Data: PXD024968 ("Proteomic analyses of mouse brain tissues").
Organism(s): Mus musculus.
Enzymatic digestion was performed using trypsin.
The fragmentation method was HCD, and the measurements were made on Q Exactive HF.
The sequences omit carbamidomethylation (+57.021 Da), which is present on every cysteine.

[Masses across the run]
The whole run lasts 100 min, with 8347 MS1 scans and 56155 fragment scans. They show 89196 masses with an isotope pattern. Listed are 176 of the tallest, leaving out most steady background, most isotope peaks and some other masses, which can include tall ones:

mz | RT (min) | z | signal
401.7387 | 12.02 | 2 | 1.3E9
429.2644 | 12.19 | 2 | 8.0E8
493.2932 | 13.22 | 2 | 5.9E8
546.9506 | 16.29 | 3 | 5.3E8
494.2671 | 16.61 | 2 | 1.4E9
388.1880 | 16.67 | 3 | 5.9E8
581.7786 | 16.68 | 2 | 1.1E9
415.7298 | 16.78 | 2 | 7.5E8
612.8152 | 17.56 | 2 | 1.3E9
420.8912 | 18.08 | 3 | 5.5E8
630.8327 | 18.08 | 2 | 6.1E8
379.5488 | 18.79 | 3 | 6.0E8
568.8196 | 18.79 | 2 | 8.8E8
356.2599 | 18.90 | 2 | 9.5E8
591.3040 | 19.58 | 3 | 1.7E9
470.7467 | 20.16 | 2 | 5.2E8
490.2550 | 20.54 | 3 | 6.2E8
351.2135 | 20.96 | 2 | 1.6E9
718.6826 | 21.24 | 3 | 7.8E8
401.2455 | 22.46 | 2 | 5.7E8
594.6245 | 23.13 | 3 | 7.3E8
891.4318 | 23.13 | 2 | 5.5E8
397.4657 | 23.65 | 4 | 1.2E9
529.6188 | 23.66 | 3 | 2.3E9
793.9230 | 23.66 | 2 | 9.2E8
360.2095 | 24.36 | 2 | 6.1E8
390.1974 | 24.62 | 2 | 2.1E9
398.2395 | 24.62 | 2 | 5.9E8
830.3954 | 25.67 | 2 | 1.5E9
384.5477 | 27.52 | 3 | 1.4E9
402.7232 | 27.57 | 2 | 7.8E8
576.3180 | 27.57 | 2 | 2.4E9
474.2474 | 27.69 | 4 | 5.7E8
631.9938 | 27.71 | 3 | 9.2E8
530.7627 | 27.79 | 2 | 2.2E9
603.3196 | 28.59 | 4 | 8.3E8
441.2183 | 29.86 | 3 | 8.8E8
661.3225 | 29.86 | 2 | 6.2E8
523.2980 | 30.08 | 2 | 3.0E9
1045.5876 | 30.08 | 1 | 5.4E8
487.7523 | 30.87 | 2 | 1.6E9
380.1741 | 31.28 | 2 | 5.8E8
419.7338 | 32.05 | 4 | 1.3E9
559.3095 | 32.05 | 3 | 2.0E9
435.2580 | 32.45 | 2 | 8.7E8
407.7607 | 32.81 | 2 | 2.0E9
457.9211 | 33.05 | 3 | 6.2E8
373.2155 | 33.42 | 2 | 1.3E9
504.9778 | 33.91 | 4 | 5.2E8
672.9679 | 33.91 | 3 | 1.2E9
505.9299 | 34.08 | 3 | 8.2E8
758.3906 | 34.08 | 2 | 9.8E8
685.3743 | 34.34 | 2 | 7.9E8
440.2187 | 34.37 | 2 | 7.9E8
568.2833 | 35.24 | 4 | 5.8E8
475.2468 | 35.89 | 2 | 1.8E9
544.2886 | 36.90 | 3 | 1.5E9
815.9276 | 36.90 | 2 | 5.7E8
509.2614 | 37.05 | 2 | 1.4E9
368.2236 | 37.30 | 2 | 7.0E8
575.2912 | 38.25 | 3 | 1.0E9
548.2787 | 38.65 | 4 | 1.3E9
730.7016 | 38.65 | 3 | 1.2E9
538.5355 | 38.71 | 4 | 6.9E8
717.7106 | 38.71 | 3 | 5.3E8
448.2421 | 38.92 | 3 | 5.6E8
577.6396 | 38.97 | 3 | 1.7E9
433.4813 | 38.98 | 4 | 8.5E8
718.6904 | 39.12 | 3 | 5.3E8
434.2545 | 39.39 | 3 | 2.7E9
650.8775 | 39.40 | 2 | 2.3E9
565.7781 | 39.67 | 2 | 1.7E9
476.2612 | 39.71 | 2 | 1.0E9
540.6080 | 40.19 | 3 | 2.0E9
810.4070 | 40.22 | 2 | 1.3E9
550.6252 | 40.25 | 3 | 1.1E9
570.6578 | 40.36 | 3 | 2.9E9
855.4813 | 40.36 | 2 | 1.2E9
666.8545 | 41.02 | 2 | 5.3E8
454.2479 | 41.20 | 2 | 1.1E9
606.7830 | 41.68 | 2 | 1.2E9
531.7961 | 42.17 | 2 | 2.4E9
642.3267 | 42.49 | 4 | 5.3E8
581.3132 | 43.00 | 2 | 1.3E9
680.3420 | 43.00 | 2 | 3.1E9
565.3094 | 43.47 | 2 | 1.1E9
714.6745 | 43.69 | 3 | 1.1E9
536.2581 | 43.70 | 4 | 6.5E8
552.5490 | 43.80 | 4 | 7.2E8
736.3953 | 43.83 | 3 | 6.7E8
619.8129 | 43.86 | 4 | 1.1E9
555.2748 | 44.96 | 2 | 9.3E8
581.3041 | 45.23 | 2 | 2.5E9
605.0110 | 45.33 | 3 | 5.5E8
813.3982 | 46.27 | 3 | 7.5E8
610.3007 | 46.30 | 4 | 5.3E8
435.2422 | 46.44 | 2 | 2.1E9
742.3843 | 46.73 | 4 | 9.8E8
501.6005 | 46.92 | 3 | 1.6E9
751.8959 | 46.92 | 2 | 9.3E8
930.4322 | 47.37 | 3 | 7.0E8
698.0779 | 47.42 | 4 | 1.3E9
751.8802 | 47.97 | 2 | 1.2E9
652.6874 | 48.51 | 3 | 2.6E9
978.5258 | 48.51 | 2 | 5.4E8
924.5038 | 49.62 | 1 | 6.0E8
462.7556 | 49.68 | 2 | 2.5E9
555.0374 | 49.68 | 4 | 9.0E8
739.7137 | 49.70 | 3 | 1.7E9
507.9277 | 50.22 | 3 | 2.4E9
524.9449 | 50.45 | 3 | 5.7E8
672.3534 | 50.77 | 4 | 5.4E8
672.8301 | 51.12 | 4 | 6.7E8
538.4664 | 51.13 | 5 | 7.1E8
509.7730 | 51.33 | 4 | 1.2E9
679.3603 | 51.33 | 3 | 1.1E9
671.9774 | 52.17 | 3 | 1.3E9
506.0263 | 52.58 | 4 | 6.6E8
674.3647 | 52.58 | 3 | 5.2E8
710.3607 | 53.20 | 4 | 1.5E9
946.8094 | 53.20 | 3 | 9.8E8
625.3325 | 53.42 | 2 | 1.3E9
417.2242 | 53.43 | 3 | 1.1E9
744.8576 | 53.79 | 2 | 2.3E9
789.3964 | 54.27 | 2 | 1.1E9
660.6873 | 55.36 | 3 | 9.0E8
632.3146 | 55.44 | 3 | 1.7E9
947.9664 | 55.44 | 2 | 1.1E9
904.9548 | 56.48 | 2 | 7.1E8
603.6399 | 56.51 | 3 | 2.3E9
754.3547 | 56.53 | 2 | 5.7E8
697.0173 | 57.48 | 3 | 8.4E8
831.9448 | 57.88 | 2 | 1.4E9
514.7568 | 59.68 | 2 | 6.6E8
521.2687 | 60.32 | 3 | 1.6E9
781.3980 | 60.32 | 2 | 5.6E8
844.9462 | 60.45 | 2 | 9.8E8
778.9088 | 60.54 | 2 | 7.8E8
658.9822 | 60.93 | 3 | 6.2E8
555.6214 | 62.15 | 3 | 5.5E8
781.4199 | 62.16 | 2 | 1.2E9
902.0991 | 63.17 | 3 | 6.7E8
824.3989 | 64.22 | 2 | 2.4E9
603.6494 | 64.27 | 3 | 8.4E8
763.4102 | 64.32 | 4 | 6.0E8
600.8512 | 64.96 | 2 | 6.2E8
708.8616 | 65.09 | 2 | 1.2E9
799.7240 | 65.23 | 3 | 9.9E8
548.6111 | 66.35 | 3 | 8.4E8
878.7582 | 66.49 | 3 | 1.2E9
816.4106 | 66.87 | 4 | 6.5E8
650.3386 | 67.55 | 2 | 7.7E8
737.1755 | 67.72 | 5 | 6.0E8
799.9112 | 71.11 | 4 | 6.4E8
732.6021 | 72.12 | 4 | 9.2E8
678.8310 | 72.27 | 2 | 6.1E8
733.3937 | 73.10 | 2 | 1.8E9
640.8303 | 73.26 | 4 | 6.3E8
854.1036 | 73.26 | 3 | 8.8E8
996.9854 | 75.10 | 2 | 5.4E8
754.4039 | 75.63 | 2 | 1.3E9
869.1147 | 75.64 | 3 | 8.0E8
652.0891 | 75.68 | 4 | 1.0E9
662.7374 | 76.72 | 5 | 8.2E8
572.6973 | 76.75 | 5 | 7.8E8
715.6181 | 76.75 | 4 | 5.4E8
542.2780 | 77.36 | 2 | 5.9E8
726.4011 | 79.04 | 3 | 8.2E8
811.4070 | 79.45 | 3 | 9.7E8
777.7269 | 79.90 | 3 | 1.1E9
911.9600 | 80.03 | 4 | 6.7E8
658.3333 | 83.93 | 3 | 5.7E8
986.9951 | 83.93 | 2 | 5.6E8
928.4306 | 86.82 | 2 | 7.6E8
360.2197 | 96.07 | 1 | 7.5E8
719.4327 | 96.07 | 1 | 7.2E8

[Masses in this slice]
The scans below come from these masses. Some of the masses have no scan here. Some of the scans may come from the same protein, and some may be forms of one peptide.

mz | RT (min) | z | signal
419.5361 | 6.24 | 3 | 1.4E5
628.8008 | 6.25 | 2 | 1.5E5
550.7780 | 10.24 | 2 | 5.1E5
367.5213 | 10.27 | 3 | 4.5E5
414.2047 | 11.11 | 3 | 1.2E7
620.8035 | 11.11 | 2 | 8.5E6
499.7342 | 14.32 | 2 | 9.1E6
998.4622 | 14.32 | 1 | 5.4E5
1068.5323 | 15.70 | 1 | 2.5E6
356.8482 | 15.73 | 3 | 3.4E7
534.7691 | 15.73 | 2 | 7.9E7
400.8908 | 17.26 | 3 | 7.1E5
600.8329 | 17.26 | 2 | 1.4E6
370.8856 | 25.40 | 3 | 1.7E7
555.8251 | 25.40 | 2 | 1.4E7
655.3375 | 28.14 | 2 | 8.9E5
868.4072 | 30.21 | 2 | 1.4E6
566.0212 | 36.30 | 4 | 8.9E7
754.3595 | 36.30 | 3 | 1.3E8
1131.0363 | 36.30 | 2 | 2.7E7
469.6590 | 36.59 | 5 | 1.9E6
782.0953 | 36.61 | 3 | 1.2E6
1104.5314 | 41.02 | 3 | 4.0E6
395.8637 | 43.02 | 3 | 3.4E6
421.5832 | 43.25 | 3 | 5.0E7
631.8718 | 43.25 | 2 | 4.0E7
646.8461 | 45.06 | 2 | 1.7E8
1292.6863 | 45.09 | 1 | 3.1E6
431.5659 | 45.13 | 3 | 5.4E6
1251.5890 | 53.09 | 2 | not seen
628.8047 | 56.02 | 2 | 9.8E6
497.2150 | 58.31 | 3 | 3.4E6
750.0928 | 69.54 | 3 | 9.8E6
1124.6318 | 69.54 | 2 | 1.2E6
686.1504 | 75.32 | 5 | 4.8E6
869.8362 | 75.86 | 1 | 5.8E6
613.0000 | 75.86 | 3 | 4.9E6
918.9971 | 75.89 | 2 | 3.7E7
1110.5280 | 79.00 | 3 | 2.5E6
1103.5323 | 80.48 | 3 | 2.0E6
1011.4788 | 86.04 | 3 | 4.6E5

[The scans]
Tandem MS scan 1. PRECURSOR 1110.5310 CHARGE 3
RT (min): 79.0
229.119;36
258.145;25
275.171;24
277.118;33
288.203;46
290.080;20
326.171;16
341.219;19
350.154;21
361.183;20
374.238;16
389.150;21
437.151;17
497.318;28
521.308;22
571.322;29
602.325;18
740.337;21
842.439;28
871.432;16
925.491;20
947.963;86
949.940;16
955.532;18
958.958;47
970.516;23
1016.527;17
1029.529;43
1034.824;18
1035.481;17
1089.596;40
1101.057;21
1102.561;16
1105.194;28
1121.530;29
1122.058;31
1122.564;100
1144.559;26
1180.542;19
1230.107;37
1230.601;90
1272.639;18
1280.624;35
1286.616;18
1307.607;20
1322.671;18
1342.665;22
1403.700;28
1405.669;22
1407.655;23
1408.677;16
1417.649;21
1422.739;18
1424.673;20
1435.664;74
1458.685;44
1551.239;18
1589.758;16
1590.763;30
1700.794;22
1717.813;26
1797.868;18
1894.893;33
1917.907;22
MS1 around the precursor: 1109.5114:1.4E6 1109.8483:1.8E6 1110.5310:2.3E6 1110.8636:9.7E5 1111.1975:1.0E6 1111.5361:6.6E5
First choice: EVWGTNALVEWQPPKDDGNSEITGYFVQK with a sodium ion in place of a proton (+21.982 Da) (unlocalised)
Match confidence: very likely
From: Myosin-binding protein C, fast-type (Mybpc2, Q5XKE0)
Ion assignments: y2 = 275.171; y3 = 374.238; y4 = 521.308; y7 = 842.439; y8 = 955.532; y12 = 1342.665; y15 = 1700.794; y16 = 1797.868; y17 = 1894.893; y17^2 = 947.963; y20^2 = 1180.542; y22^2 = 1286.616; y27^2 = 1551.239; b2 = 229.119; b8 = 871.432; b10 = 1121.530; b11 = 1307.607; b12 = 1435.664; y2-NH3 = 258.145; b7-H2O = 740.337; b12-H2O = 1417.649

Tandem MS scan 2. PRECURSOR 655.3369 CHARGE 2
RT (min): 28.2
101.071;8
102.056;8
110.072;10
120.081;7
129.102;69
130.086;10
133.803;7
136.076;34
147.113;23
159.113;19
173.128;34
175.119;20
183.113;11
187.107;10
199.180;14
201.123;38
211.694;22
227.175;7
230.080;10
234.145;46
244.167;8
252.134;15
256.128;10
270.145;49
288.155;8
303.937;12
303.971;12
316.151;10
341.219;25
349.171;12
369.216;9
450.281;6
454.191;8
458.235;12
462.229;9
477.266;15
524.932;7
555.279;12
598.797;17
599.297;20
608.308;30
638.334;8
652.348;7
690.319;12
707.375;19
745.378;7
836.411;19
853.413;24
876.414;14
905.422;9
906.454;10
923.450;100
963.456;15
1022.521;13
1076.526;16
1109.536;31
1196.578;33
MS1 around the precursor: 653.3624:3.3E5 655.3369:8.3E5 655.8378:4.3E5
First choice: ISSVSEVMKDSK
Match confidence: near certain
From: MICOS complex subunit Mic60 (Immt, Q8CAQ8)
Ion assignments: y1 = 147.113; y2 = 234.145; y3 = 349.171; y4 = 477.266; y5 = 608.308; y6 = 707.375; y7 = 836.411; y8 = 923.450; y8^2 = 462.229; y9 = 1022.521; y10^2 = 555.279; y11 = 1196.578; y11^2 = 598.797; b2 = 201.123; b3 = 288.155; b10 = 1076.526; y1-H2O = 129.102; y1-NH3 = 130.086; b2-H2O = 183.113; b3-H2O = 270.145; b4-H2O = 369.216; a2 = 173.128; int(SV-CO) = 159.113; int(SV) = 187.107; int(VSE) = 316.151; immonium E = 102.056; y11^2 13C = 599.297

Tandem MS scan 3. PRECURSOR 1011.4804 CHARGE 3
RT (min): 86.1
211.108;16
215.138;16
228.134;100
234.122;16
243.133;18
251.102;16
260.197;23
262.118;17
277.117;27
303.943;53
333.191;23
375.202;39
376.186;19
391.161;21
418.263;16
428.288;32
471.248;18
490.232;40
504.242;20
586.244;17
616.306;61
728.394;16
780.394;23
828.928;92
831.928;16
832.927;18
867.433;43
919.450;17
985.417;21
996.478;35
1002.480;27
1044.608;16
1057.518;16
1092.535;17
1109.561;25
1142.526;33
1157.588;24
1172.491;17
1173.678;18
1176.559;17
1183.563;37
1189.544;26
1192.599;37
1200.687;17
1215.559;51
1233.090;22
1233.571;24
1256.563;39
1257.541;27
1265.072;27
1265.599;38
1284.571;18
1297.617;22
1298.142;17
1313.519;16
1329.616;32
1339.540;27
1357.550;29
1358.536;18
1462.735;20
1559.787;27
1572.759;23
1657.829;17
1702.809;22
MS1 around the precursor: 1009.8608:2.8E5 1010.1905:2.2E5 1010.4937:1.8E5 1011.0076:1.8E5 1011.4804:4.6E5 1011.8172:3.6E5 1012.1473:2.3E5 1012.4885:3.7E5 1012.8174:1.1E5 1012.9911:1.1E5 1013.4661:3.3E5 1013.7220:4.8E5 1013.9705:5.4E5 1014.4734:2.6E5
First choice: INFEVFTDTTYESTKM(+15.99)IEGVLYEMR
Match confidence: very likely
From: Myosin-binding protein C, fast-type (Mybpc2, Q5XKE0)
Ion assignments: y7 = 867.433; y8 = 996.478; y9 = 1109.561; y13 = 1572.759; y20^2 = 1215.559; y22^2 = 1329.616; b2 = 228.134; b3 = 375.202; b4 = 504.242; y8-NH3^2 = 490.232; y9-NH3 = 1092.535; y10-CH4SO = 1192.599; y20-CH4SO^2 = 1183.563; y22-CH4SO^2 = 1297.617; b2-NH3 = 211.108; int(FEV) = 376.186; int(NFE) = 391.161

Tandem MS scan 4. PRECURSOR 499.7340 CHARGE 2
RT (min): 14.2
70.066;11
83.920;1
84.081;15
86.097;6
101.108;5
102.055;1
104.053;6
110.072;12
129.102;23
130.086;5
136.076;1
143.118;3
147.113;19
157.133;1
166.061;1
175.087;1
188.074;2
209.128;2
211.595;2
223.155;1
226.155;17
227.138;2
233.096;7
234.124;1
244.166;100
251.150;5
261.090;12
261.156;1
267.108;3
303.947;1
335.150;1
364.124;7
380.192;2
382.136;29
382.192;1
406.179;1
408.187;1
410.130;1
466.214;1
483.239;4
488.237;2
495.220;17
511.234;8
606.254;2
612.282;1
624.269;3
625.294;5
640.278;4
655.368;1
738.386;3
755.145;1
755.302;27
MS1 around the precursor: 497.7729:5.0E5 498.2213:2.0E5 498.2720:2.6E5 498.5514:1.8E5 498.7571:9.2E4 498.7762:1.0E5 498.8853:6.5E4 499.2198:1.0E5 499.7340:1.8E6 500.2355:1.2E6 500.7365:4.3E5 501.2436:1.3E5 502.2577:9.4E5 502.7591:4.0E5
First choice: MEIHEDPK
Match confidence: near certain
From: Myosin-binding protein C, fast-type (Mybpc2, Q5XKE0)
Ion assignments: y1 = 147.113; y2 = 244.166; y4 = 488.237; y5 = 625.294; y6 = 738.386; b2 = 261.090; b4 = 511.234; b5 = 640.278; b6 = 755.302; y1-H2O = 129.102; y1-NH3 = 130.086; y2-H2O = 226.155; y2-NH3 = 227.138; a2 = 233.096; a4 = 483.239; a5 = 612.282; int(IH-CO) = 223.155; int(IH) = 251.150; int(HE) = 267.108; int(HED-H2O) = 364.124; int(EIH) = 380.192; int(HED) = 382.136; int(IHED) = 495.220; immonium P = 70.066; immonium K-NH3 = 84.081; immonium L/I = 86.097; immonium K = 101.108; immonium E = 102.055; immonium M = 104.053; immonium H = 110.072

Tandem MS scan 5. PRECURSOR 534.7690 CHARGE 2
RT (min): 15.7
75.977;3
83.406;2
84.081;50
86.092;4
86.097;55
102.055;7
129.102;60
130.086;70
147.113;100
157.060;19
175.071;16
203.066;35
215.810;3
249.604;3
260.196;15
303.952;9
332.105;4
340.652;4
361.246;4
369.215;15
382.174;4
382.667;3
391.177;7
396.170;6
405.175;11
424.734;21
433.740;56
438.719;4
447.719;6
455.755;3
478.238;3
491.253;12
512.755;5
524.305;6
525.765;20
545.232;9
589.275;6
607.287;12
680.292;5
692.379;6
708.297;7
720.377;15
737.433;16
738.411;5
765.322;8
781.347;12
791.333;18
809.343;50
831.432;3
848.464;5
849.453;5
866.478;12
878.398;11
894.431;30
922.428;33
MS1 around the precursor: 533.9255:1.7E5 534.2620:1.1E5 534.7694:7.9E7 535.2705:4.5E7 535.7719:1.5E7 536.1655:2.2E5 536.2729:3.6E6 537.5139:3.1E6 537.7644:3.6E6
First choice: SDEGRYTIK
Match confidence: near certain
From: Myosin-binding protein C, fast-type (Mybpc2, Q5XKE0)
Ion assignments: y1 = 147.113; y2 = 260.196; y3 = 361.246; y4 = 524.305; y6 = 737.433; y6^2 = 369.215; y7 = 866.478; y7^2 = 433.740; y8^2 = 491.253; b2 = 203.066; b3 = 332.105; b5 = 545.232; b6 = 708.297; b7 = 809.343; b7^2 = 405.175; b8 = 922.428; y1-H2O = 129.102; y1-NH3 = 130.086; y7-H2O = 848.464; y7-NH3 = 849.453; y7-H2O^2 = 424.734; b7-H2O = 791.333; b7-H2O^2 = 396.170; a2 = 175.071; a7 = 781.347; a8 = 894.431; precursor-H2O^2 = 525.765; int(GRYT) = 478.238; immonium K-NH3 = 84.081; immonium L/I = 86.097; immonium E = 102.055

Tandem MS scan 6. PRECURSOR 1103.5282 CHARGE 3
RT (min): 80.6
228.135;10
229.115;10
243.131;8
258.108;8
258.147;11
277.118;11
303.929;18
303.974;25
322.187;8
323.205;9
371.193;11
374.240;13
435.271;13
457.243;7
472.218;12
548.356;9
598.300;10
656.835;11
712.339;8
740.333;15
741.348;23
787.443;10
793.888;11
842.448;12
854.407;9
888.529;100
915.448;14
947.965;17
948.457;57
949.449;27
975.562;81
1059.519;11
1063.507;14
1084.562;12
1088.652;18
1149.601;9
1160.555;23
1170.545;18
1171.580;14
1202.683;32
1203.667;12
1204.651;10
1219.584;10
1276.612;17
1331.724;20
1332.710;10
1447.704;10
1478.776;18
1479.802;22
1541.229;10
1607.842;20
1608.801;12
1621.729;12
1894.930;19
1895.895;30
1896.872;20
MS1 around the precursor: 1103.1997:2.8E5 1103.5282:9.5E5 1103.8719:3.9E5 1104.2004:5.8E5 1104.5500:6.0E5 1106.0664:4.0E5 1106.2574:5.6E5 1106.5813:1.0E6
Against scan 1, this peptide measures about 21.01 Da lighter. Shared peaks include that scan's b2, y3 and y7.
First choice: EVWGTNALVEWQPPKDDGN(+0.98)SEITGYFVQK
Match confidence: likely
Also possible: EVWGTNALVEWQ(+0.98)PPKDDGNSEITGYFVQK - long shot
Positional isomers that this scan does not fully resolve.
From: Myosin-binding protein C, fast-type (Mybpc2, Q5XKE0)
Ion assignments (best match): y3 = 374.240; y6^2 = 371.193; y7 = 842.448; y9 = 1084.562; y10 = 1171.580; y17 = 1895.895; y17^2 = 948.457; y21^2 = 1219.584; y26^2 = 1447.704; b2 = 229.115; b4 = 472.218; y2-NH3 = 258.147; b7-H2O = 740.333; b8-NH3 = 854.407; int(PPK) = 323.205

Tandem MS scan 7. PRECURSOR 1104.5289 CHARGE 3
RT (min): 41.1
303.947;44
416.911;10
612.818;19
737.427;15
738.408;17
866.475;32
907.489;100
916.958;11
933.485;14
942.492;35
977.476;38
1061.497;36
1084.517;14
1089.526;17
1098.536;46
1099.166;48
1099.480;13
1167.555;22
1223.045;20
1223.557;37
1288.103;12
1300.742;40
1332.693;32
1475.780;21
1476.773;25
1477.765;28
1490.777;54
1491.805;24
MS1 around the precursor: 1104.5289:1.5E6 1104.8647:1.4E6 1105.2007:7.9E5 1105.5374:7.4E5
First choice: THIEQRPDCSSFVIESAERSDEGRYTIK via the M+1 peak
Match confidence: toss-up
From: Myosin-binding protein C, fast-type (Mybpc2, Q5XKE0), if the peptide is right
Ion assignments: y6 = 737.427; y7 = 866.475; y10^2 = 612.818; y20^2 = 1167.555; b8 = 977.476; b21^2 = 1223.045

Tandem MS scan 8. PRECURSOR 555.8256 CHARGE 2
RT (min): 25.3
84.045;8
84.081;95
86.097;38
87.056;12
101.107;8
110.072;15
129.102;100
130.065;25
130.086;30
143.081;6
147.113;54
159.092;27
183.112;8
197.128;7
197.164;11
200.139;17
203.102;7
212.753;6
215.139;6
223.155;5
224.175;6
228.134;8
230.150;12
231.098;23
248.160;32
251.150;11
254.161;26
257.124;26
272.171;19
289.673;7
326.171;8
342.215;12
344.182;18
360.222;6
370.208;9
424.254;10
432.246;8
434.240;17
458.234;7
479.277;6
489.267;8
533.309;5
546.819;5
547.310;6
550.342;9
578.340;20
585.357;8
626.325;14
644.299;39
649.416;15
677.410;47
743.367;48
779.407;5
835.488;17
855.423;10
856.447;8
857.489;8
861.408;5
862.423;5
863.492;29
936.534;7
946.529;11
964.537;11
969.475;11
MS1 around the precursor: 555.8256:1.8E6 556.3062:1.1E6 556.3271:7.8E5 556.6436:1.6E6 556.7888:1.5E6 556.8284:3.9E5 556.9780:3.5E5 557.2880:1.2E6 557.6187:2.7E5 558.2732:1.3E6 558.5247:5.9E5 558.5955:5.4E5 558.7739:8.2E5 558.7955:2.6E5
First choice: PRPQVVWTK
Match confidence: near certain
From: Myosin-binding protein C, fast-type (Mybpc2, Q5XKE0)
Ion assignments: y1 = 147.113; y2 = 248.160; y3 = 434.240; y4 = 533.309; y7 = 857.489; b2 = 254.161; b4 = 479.277; b5 = 578.340; b5^2 = 289.673; b6 = 677.410; b7 = 863.492; b7^2 = 432.246; b8 = 964.537; y1-H2O = 129.102; y1-NH3 = 130.086; y2-H2O = 230.150; b8-H2O = 946.529; a5 = 550.342; a6 = 649.416; precursor-H2O^2 = 546.819; precursor-NH3^2 = 547.310; int(PQVV) = 424.254; immonium Q-NH3 = 84.045; immonium K-NH3 = 84.081; immonium K = 101.107; immonium W = 159.092

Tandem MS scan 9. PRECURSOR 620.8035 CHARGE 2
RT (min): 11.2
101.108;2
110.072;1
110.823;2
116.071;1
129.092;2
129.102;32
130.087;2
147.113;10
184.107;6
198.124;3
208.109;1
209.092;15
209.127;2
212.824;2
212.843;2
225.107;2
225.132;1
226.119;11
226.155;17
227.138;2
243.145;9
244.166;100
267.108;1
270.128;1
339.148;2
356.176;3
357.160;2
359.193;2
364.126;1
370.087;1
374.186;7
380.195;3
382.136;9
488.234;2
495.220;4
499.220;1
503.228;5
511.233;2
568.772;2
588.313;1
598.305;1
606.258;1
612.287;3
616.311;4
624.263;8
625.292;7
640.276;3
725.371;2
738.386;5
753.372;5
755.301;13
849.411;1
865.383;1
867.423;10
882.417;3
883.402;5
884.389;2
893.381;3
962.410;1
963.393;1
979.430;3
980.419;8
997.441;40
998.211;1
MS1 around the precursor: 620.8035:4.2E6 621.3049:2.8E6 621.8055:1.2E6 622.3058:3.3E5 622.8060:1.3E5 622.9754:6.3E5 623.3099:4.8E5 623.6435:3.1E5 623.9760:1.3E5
Against scan 4, the neutral mass is about 242.14 Da heavier. Recurring here: that scan's y1, y2, y4, y5 and y6. Moved by the same mass: scan 4's b2 to 503.228 (b4 here), b4 to 753.372 (b6 here), b5 to 882.417 (b7 here), b6 to 997.441 (b8 here).
First choice: NKMEIHEDPK
Match confidence: near certain
From: Myosin-binding protein C, fast-type (Mybpc2, Q5XKE0)
Ion assignments: y1 = 147.113; y2 = 244.166; y3 = 359.193; y4 = 488.234; y5 = 625.292; y6 = 738.386; y7 = 867.423; b2 = 243.145; b3 = 374.186; b4 = 503.228; b5 = 616.311; b6 = 753.372; b7 = 882.417; b8 = 997.441; b8^2 = 499.220; y1-H2O = 129.102; y1-NH3 = 130.087; y2-H2O = 226.155; y2-NH3 = 227.138; y7-H2O = 849.411; b2-H2O = 225.132; b2-NH3 = 226.119; b3-H2O = 356.176; b3-NH3 = 357.160; b5-H2O = 598.305; b7-NH3 = 865.383; b8-H2O = 979.430; b8-NH3 = 980.419; precursor-NH3^2 = 612.287; int(HE) = 267.108; int(HED-H2O) = 364.126; int(EIH) = 380.195; int(HED) = 382.136; int(IHED) = 495.220; int(MEIH) = 511.233; immonium K = 101.108; immonium H = 110.072

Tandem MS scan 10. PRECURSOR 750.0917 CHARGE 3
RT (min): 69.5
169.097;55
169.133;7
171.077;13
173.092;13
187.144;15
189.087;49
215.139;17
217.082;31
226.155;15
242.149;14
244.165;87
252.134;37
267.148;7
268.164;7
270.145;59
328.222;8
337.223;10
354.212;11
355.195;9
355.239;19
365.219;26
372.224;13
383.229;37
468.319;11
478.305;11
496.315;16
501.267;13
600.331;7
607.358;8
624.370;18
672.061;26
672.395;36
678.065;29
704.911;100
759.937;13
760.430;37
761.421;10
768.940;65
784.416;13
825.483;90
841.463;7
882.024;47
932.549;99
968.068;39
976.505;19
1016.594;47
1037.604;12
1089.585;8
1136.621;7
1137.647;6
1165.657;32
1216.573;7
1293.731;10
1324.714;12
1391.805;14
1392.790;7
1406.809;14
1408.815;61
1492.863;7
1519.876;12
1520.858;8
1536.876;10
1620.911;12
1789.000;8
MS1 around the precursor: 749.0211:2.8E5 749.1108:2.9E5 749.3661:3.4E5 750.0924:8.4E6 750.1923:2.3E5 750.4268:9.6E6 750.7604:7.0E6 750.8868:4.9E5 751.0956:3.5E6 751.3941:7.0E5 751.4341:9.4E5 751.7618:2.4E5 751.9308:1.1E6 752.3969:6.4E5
First choice: SEPATLLQPVTIREIVEQPK
Match confidence: near certain
From: Myosin-binding protein C, fast-type (Mybpc2, Q5XKE0)
Ion assignments: y2 = 244.165; y3 = 372.224; y4 = 501.267; y5 = 600.331; y12 = 1408.815; y12^2 = 704.911; y13 = 1536.876; y13^2 = 768.940; y14^2 = 825.483; y15^2 = 882.024; y16^2 = 932.549; y17^2 = 968.068; y18^2 = 1016.594; y18^3 = 678.065; b2 = 217.082; b13 = 1406.809; y2-H2O = 226.155; y3-H2O = 354.212; y3-NH3 = 355.195; y13-H2O^2 = 759.937; y13-NH3^2 = 760.430; a2 = 189.087; int(PA) = 169.097; int(AT) = 173.092; int(TL-CO) = 187.144; int(TL) = 215.139; int(LQ) = 242.149; int(PAT-H2O) = 252.134; int(PAT) = 270.145; int(TLL) = 328.222; int(PATL) = 383.229; int(PATLL) = 496.315; int(PATLLQ) = 624.370

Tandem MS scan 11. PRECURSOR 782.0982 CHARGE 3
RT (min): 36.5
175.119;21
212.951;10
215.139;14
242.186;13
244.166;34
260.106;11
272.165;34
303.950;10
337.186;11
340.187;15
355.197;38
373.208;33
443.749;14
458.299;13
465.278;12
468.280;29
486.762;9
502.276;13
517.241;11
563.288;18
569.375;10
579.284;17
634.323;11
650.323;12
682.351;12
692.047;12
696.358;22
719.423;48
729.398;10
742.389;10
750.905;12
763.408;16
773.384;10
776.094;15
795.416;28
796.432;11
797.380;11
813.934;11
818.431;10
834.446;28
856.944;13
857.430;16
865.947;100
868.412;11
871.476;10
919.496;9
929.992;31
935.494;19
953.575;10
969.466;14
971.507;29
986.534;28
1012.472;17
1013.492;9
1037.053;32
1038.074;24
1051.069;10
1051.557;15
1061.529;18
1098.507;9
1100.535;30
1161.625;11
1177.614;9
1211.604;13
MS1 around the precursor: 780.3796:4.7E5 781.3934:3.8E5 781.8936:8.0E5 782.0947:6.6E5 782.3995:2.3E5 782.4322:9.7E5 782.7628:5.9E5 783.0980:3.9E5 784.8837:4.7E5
First choice: TGITLKPLEYKEHDFRTAPK
Match confidence: very likely
From: Myosin-binding protein C, fast-type (Mybpc2, Q5XKE0)
Ion assignments: y2 = 244.166; y6 = 719.423; y7 = 834.446; y8 = 971.507; y9 = 1100.535; y11^2 = 696.358; y14^2 = 865.947; y15^2 = 929.992; y16^2 = 986.534; y17^2 = 1037.053; b3 = 272.165; b4 = 373.208; b9 = 953.575; b18^2 = 1051.069; y10-NH3 = 1211.604; y14-H2O^2 = 856.944; y14-NH3^2 = 857.430; b4-H2O = 355.197; b5-H2O = 468.280; precursor-H2O^3 = 776.094; int(IT) = 215.139; int(LK) = 242.186; int(PLE) = 340.187

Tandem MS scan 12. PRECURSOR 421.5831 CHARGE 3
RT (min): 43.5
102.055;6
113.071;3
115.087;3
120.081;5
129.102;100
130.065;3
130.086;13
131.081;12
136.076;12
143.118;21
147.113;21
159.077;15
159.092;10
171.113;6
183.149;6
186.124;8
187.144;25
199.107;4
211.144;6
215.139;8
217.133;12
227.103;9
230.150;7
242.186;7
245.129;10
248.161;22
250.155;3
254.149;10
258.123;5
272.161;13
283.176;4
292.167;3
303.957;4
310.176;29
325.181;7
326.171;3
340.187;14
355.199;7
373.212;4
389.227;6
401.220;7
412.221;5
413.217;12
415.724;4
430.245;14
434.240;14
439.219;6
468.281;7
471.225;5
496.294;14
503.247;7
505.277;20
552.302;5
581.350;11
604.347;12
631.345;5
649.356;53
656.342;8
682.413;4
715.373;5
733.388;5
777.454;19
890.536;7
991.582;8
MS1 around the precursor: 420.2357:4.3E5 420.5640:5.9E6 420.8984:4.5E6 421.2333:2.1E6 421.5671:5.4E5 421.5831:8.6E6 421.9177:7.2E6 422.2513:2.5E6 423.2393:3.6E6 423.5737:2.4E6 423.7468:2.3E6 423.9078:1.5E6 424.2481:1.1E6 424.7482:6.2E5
Relative to scan 11, the neutral mass is about 1081.55 Da lighter. Recurring here: scan 11's b3 and b4. Shifted by that mass, divided by the ion's charge: scan 11's y14^2 to 325.181 (y5^2 here), y15^2 to 389.227 (y6^2 here).
First choice: TGITLKPLEYK
Match confidence: near certain
From: Myosin-binding protein C, fast-type (Mybpc2, Q5XKE0)
Ion assignments: y1 = 147.113; y2 = 310.176; y3 = 439.219; y4 = 552.302; y5 = 649.356; y5^2 = 325.181; y6 = 777.454; y6^2 = 389.227; y7 = 890.536; y8 = 991.582; y8^2 = 496.294; y10^2 = 581.350; b2 = 159.077; b3 = 272.161; b4 = 373.212; y1-H2O = 129.102; y1-NH3 = 130.086; y2-H2O = 292.167; y5-H2O = 631.345; b3-H2O = 254.149; b4-H2O = 355.199; b5-H2O = 468.281; a2 = 131.081; int(PLE) = 340.187; int(PLEY) = 503.247; immonium E = 102.055; immonium Y = 136.076

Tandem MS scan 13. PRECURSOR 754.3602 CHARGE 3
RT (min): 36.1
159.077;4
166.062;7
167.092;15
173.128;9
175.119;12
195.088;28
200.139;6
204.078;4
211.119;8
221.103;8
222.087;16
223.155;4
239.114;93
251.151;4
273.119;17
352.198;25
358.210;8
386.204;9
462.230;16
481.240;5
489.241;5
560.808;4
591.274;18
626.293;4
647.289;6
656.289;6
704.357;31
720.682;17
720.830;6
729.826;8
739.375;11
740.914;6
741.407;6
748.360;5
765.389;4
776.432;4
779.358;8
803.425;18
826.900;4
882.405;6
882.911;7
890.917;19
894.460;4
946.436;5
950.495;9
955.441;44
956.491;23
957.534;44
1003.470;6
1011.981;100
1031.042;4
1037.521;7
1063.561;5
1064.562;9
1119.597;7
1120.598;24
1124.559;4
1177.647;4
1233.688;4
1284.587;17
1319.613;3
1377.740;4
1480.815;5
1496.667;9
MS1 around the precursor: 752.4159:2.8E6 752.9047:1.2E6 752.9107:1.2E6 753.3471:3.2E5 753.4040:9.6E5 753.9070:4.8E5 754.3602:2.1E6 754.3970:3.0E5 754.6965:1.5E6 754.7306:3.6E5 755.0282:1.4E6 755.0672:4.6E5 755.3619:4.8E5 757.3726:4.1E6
First choice: THIEQRPDCSSFVIESAER
Match confidence: near certain
From: Myosin-binding protein C, fast-type (Mybpc2, Q5XKE0)
Ion assignments: y1 = 175.119; y4 = 462.230; y5 = 591.274; y6 = 704.357; y7 = 803.425; y8 = 950.495; y9 = 1037.521; y10 = 1124.559; y11 = 1284.587; y13 = 1496.667; y15^2 = 890.917; y16^2 = 955.441; y17^2 = 1011.981; b2 = 239.114; b3 = 352.198; b4 = 481.240; b8^2 = 489.241; b11^2 = 656.289; b12^2 = 729.826; b13^2 = 779.358; y15-NH3^2 = 882.405; y16-H2O^2 = 946.436; y17-NH3^2 = 1003.470; b2-H2O = 221.103; b11-H2O^2 = 647.289; a2 = 211.119; precursor-H2O^3 = 748.360; int(SA) = 159.077; int(HI-CO) = 223.155; int(HI) = 251.151; y15-NH3^2 13C = 882.911

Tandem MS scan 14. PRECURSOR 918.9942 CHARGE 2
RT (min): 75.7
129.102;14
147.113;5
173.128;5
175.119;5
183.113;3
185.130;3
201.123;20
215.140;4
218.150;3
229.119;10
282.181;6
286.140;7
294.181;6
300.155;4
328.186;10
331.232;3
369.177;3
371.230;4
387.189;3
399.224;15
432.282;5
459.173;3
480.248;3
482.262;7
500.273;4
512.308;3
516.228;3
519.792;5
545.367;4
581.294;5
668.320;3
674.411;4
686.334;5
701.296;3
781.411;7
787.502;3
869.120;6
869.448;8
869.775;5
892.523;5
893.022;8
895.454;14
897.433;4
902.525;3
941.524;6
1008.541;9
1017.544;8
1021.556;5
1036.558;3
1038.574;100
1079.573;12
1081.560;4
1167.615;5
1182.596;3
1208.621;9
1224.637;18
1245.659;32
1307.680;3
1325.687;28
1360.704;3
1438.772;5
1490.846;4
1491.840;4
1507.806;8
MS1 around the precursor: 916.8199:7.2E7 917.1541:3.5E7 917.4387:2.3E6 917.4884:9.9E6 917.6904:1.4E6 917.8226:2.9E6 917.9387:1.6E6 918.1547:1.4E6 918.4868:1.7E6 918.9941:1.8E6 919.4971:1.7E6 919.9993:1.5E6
First choice: LDVAITGEPPPTATWLR
Match confidence: near certain
From: Myosin-binding protein C, fast-type (Mybpc2, Q5XKE0)
Ion assignments: y1 = 175.119; y8 = 941.524; y9 = 1038.574; y9^2 = 519.792; y10 = 1167.615; y11 = 1224.637; y12 = 1325.687; y13 = 1438.772; b2 = 229.119; b3 = 328.186; b4 = 399.224; b5 = 512.308; y9-NH3 = 1021.556; y12-H2O = 1307.680; b8-H2O = 781.411; a2 = 201.123; a4 = 371.230; int(AI) = 185.130; int(IT) = 215.140; int(DVA) = 286.140

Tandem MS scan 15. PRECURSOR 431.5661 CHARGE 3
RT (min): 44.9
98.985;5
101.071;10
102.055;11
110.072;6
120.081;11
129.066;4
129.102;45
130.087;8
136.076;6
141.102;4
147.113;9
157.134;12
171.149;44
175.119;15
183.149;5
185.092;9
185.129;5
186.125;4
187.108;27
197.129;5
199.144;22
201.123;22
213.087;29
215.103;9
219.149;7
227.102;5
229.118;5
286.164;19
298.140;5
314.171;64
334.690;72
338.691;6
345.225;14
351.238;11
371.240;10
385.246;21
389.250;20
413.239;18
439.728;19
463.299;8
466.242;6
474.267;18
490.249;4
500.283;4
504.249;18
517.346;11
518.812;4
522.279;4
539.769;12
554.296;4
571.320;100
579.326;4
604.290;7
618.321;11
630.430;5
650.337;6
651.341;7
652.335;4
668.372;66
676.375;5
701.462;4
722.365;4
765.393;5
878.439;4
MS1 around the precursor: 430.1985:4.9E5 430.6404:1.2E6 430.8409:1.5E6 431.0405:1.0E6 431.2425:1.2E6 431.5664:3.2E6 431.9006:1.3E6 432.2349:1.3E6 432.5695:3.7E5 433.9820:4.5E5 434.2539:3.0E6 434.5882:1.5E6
First choice: VVDVPDPPEAVR
Match confidence: near certain
From: Myosin-binding protein C, fast-type (Mybpc2, Q5XKE0)
Ion assignments: y1 = 175.119; y3 = 345.225; y4 = 474.267; y5 = 571.320; y5^2 = 286.164; y6 = 668.372; y6^2 = 334.690; b2 = 199.144; b3 = 314.171; b4 = 413.239; b7 = 722.365; y5-NH3 = 554.296; y6-NH3 = 651.341; y7-H2O = 765.393; a2 = 171.149; a4 = 385.246; int(PD-CO) = 185.092; int(VD-CO) = 187.108; int(VP) = 197.129; int(PD) = 213.087; int(VD) = 215.103; int(PE) = 227.102; int(PEA) = 298.140; immonium E = 102.055

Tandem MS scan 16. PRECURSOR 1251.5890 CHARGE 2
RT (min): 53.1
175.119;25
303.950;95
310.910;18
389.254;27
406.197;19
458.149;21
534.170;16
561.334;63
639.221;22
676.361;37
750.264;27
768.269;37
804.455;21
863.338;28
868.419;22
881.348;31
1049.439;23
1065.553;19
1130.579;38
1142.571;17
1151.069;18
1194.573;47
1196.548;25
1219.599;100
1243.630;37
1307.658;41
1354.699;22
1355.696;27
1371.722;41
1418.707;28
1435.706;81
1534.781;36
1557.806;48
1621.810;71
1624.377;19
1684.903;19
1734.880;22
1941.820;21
First choice: SDSGEYELSVQIENM(+15.99)KDTATIR
Match confidence: near certain
From: Myosin-binding protein C, fast-type (Mybpc2, Q5XKE0)
Ion assignments: y1 = 175.119; y3 = 389.254; y5 = 561.334; y6 = 676.361; y7 = 804.455; y10 = 1194.573; y11 = 1307.658; y12 = 1435.706; y13 = 1534.781; y14 = 1621.810; y15 = 1734.880; b6 = 639.221; b7 = 768.269; b8 = 881.348; b17 = 1941.820; y10-CH4SO = 1130.579; y12-CH4SO = 1371.722; y12-NH3 = 1418.707; b5-H2O = 458.149; b7-H2O = 750.264; b8-H2O = 863.338; b10-H2O = 1049.439; int(YEL) = 406.197

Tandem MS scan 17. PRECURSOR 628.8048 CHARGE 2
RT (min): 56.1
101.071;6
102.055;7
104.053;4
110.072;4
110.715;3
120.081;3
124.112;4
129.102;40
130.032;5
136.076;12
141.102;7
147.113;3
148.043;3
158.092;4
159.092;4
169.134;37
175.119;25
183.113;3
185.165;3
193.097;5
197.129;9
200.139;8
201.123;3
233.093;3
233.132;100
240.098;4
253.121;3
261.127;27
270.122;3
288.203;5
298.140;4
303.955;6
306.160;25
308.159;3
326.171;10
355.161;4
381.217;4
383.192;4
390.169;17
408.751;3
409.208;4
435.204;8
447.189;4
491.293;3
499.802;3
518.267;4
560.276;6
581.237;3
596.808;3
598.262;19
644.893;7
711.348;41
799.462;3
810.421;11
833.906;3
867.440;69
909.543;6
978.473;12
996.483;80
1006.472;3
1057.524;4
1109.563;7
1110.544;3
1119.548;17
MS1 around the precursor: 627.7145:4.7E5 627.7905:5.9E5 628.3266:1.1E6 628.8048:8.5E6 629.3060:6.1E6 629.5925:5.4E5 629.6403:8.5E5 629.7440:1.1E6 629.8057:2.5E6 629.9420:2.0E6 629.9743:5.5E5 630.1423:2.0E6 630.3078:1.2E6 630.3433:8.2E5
Against scan 3, the neutral mass is about 1775.82 Da lighter. Recurring here: that scan's y7, y8 and y9.
First choice: M(+15.99)IEGVLYEMR
Match confidence: near certain
From: Myosin-binding protein C, fast-type (Mybpc2, Q5XKE0)
Ion assignments: y1 = 175.119; y2 = 306.160; y3 = 435.204; y4 = 598.262; y5 = 711.348; y6 = 810.421; y7 = 867.440; y8 = 996.483; y9 = 1109.563; b2 = 261.127; b3 = 390.169; b4 = 447.189; y1-NH3 = 158.092; y4-NH3 = 581.237; y8-H2O = 978.473; b2-CH4SO = 197.129; b3-CH4SO = 326.171; b4-CH4SO = 383.192; a2 = 233.132; precursor-CH4SO^2 = 596.808; immonium E = 102.055; immonium M = 104.053; immonium Y = 136.076

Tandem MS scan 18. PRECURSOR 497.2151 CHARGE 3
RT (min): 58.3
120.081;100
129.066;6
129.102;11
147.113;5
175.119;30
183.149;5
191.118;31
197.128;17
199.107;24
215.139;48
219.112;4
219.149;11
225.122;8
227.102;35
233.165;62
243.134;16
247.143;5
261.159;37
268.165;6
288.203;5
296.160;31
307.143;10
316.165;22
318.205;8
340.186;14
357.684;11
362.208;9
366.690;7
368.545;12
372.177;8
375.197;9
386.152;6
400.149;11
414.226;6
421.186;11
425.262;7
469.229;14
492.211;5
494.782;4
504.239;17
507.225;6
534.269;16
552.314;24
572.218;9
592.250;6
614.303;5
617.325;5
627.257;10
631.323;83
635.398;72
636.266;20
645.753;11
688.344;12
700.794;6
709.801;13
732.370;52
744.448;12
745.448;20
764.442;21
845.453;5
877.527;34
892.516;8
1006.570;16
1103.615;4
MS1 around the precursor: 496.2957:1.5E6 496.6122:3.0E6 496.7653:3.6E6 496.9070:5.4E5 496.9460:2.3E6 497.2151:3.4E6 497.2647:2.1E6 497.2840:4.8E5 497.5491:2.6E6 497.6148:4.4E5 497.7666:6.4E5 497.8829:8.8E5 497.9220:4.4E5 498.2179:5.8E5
First choice: AFNELGEALAECK, carrying a calcium ion in place of two protons (+37.947 Da) at an undetermined site
Match confidence: toss-up
From: Myosin-binding protein C, fast-type (Mybpc2, Q5XKE0), if the peptide is right
Ion assignments: y1 = 147.113; y2 = 307.143; y4 = 507.225; y11^2 = 636.266; y12^2 = 709.801; b2 = 219.112; y1-H2O = 129.102; y11-H2O^2 = 627.257; y12-H2O^2 = 700.794; a2 = 191.118; immonium F = 120.081

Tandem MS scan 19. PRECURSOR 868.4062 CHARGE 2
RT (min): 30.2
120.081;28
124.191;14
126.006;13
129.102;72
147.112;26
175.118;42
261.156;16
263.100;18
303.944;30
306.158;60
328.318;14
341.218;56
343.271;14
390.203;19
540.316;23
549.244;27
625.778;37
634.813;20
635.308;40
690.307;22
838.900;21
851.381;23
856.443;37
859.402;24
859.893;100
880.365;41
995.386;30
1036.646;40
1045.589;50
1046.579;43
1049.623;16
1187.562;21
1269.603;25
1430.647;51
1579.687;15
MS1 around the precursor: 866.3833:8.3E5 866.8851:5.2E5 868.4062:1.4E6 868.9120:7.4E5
First choice: KVEEVRDAMENEMR
Match confidence: near certain
From: MICOS complex subunit Mic60 (Immt, Q8CAQ8)
Ion assignments: y1 = 175.118; y2 = 306.158; y4 = 549.244; y7 = 880.365; y8 = 995.386; y10^2 = 625.778; y11^2 = 690.307; b7 = 856.443; b10 = 1187.562; b12 = 1430.647; precursor-H2O^2 = 859.402; precursor-NH3^2 = 859.893

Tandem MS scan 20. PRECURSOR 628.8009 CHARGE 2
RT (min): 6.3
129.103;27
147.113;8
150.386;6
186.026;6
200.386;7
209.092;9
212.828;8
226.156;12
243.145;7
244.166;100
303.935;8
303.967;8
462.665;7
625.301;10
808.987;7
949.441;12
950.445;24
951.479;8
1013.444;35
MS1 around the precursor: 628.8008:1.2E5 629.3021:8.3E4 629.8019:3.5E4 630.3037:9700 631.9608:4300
Relative to scan 9, this peptide measures about 15.99 Da heavier. The peaks in common include scan 9's b2, y1, y2 and y5. Shifted by that mass: scan 9's b8 to 1013.444.
First choice: NKM(+15.99)EIHEDPK
Match confidence: very likely
From: Myosin-binding protein C, fast-type (Mybpc2, Q5XKE0)
Ion assignments: y1 = 147.113; y2 = 244.166; y5 = 625.301; b2 = 243.145; b8 = 1013.444; y1-H2O = 129.103; y2-H2O = 226.156; b8-CH4SO = 949.441

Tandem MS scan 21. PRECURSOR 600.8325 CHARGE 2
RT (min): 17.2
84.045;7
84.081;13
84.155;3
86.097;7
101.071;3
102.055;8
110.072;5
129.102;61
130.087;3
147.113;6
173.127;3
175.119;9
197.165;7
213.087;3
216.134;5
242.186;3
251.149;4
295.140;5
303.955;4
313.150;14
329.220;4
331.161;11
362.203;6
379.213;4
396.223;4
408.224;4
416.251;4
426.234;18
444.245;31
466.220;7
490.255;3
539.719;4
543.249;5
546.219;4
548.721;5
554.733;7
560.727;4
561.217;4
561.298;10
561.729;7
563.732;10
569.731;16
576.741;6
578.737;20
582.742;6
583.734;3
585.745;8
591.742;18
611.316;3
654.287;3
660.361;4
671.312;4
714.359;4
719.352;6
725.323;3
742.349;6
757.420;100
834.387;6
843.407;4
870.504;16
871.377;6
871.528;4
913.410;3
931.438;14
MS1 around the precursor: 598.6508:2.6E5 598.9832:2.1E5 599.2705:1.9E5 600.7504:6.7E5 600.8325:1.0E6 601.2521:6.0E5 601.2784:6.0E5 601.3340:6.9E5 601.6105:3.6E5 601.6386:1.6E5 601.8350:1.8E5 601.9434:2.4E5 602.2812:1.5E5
First choice: DSKLPVAQSQK
Match confidence: near certain
From: MICOS complex subunit Mic60 (Immt, Q8CAQ8)
Ion assignments: y1 = 147.113; y3 = 362.203; y5 = 561.298; y6 = 660.361; y7 = 757.420; y7^2 = 379.213; y8 = 870.504; b3 = 331.161; b4 = 444.245; y1-H2O = 129.102; y1-NH3 = 130.087; b3-H2O = 313.150; b4-H2O = 426.234; a4 = 416.251; int(SKL) = 329.220; int(PVAQ) = 396.223; int(PVAQSQ) = 611.316; immonium Q-NH3 = 84.045; immonium K-NH3 = 84.081; immonium L/I = 86.097; immonium Q = 101.071

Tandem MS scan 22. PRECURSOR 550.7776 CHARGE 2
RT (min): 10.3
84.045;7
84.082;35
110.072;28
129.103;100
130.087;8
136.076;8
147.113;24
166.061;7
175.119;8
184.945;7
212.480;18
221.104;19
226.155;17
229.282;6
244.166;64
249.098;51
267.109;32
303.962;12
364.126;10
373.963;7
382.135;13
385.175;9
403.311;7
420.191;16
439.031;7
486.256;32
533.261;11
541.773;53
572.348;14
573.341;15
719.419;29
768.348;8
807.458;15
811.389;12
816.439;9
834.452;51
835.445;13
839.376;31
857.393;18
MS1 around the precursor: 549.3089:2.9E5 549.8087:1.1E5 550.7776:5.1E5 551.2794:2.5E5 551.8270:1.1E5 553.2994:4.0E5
Relative to scan 11, the neutral mass is about 1243.73 Da lighter. Shared peaks include scan 11's y2, y6 and y7.
First choice: EHDFRTAPK
Match confidence: near certain
From: Myosin-binding protein C, fast-type (Mybpc2, Q5XKE0)
Ion assignments: y1 = 147.113; y2 = 244.166; y5 = 572.348; y6 = 719.419; y7 = 834.452; y8^2 = 486.256; b2 = 267.109; b3 = 382.135; b7 = 857.393; y1-H2O = 129.103; y1-NH3 = 130.087; y2-H2O = 226.155; y7-H2O = 816.439; b2-H2O = 249.098; b3-H2O = 364.126; b6-H2O = 768.348; b7-H2O = 839.376; b7-H2O^2 = 420.191; precursor-H2O^2 = 541.773; immonium E-H2O = 84.045; immonium K-NH3 = 84.082; immonium H = 110.072

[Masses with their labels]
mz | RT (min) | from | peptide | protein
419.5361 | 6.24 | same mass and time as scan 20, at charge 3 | NKM(+15.99)EIHEDPK | Mybpc2
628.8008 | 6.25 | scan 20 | NKM(+15.99)EIHEDPK | Mybpc2
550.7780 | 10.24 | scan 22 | EHDFRTAPK | Mybpc2
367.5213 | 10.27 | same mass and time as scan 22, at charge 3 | EHDFRTAPK | Mybpc2
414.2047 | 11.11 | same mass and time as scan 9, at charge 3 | NKMEIHEDPK | Mybpc2
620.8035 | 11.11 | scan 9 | NKMEIHEDPK | Mybpc2
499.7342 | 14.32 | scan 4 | MEIHEDPK | Mybpc2
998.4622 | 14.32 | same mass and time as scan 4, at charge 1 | MEIHEDPK | Mybpc2
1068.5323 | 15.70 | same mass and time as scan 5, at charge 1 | SDEGRYTIK | Mybpc2
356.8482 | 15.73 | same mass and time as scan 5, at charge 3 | SDEGRYTIK | Mybpc2
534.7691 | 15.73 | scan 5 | SDEGRYTIK | Mybpc2
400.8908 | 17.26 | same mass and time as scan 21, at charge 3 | DSKLPVAQSQK | Immt
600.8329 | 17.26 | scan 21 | DSKLPVAQSQK | Immt
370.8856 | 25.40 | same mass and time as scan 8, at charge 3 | PRPQVVWTK | Mybpc2
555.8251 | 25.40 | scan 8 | PRPQVVWTK | Mybpc2
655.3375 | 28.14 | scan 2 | ISSVSEVMKDSK | Immt
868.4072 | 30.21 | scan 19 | KVEEVRDAMENEMR | Immt
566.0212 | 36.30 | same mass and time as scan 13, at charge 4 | THIEQRPDCSSFVIESAER | Mybpc2
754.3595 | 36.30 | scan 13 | THIEQRPDCSSFVIESAER | Mybpc2
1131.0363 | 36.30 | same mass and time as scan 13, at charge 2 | THIEQRPDCSSFVIESAER | Mybpc2
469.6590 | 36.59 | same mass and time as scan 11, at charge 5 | TGITLKPLEYKEHDFRTAPK | Mybpc2
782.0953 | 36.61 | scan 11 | TGITLKPLEYKEHDFRTAPK | Mybpc2
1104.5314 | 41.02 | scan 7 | THIEQRPDCSSFVIESAERSDEGRYTIK via the M+1 peak (uncertain) | Mybpc2, if the peptide is right
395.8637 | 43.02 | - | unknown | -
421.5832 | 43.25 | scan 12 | TGITLKPLEYK | Mybpc2
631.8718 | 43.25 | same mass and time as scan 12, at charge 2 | TGITLKPLEYK | Mybpc2
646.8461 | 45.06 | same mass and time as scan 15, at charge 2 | VVDVPDPPEAVR | Mybpc2
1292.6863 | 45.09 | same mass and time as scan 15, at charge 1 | VVDVPDPPEAVR | Mybpc2
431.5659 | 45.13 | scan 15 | VVDVPDPPEAVR | Mybpc2
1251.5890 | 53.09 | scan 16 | SDSGEYELSVQIENM(+15.99)KDTATIR | Mybpc2
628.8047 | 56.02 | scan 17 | M(+15.99)IEGVLYEMR | Mybpc2
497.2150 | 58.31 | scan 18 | AFNELGEALAECK + a calcium ion in place of two protons (+37.947 Da) (site open) (only a guess) | Mybpc2, if the peptide is right
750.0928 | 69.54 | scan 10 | SEPATLLQPVTIREIVEQPK | Mybpc2
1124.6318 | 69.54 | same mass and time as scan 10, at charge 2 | SEPATLLQPVTIREIVEQPK | Mybpc2
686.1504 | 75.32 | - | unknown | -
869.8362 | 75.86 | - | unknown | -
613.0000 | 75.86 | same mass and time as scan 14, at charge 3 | LDVAITGEPPPTATWLR | Mybpc2
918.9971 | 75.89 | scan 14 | LDVAITGEPPPTATWLR | Mybpc2
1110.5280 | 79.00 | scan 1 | EVWGTNALVEWQPPKDDGNSEITGYFVQK plus a sodium ion in place of a proton (+21.982 Da), site not determined | Mybpc2
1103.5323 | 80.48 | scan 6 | EVWGTNALVEWQPPKDDGN(+0.98)SEITGYFVQK (site uncertain) | Mybpc2
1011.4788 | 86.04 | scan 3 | INFEVFTDTTYESTKM(+15.99)IEGVLYEMR | Mybpc2

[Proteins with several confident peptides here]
- Scans 1, 3, 4, 5, 6, 8, 9, 10, 11, 12, 13, 14, 15, 16, 17, 20 and 22: 15 peptides of Myosin-binding protein C, fast-type (Mybpc2, Q5XKE0). These scans cover residues 559-575, 587-614, 630-641, 683-707, 815-834, 863-871, 900-921, 938-966, 1025-1044 and 1079-1088 of its 1136 residues. Scans 7 and 18 may belong here too.
- Scans 2, 19 and 21: 3 peptides of MICOS complex subunit Mic60 (Immt, Q8CAQ8). These scans cover residues 111-130 and 466-479 of its 757 residues.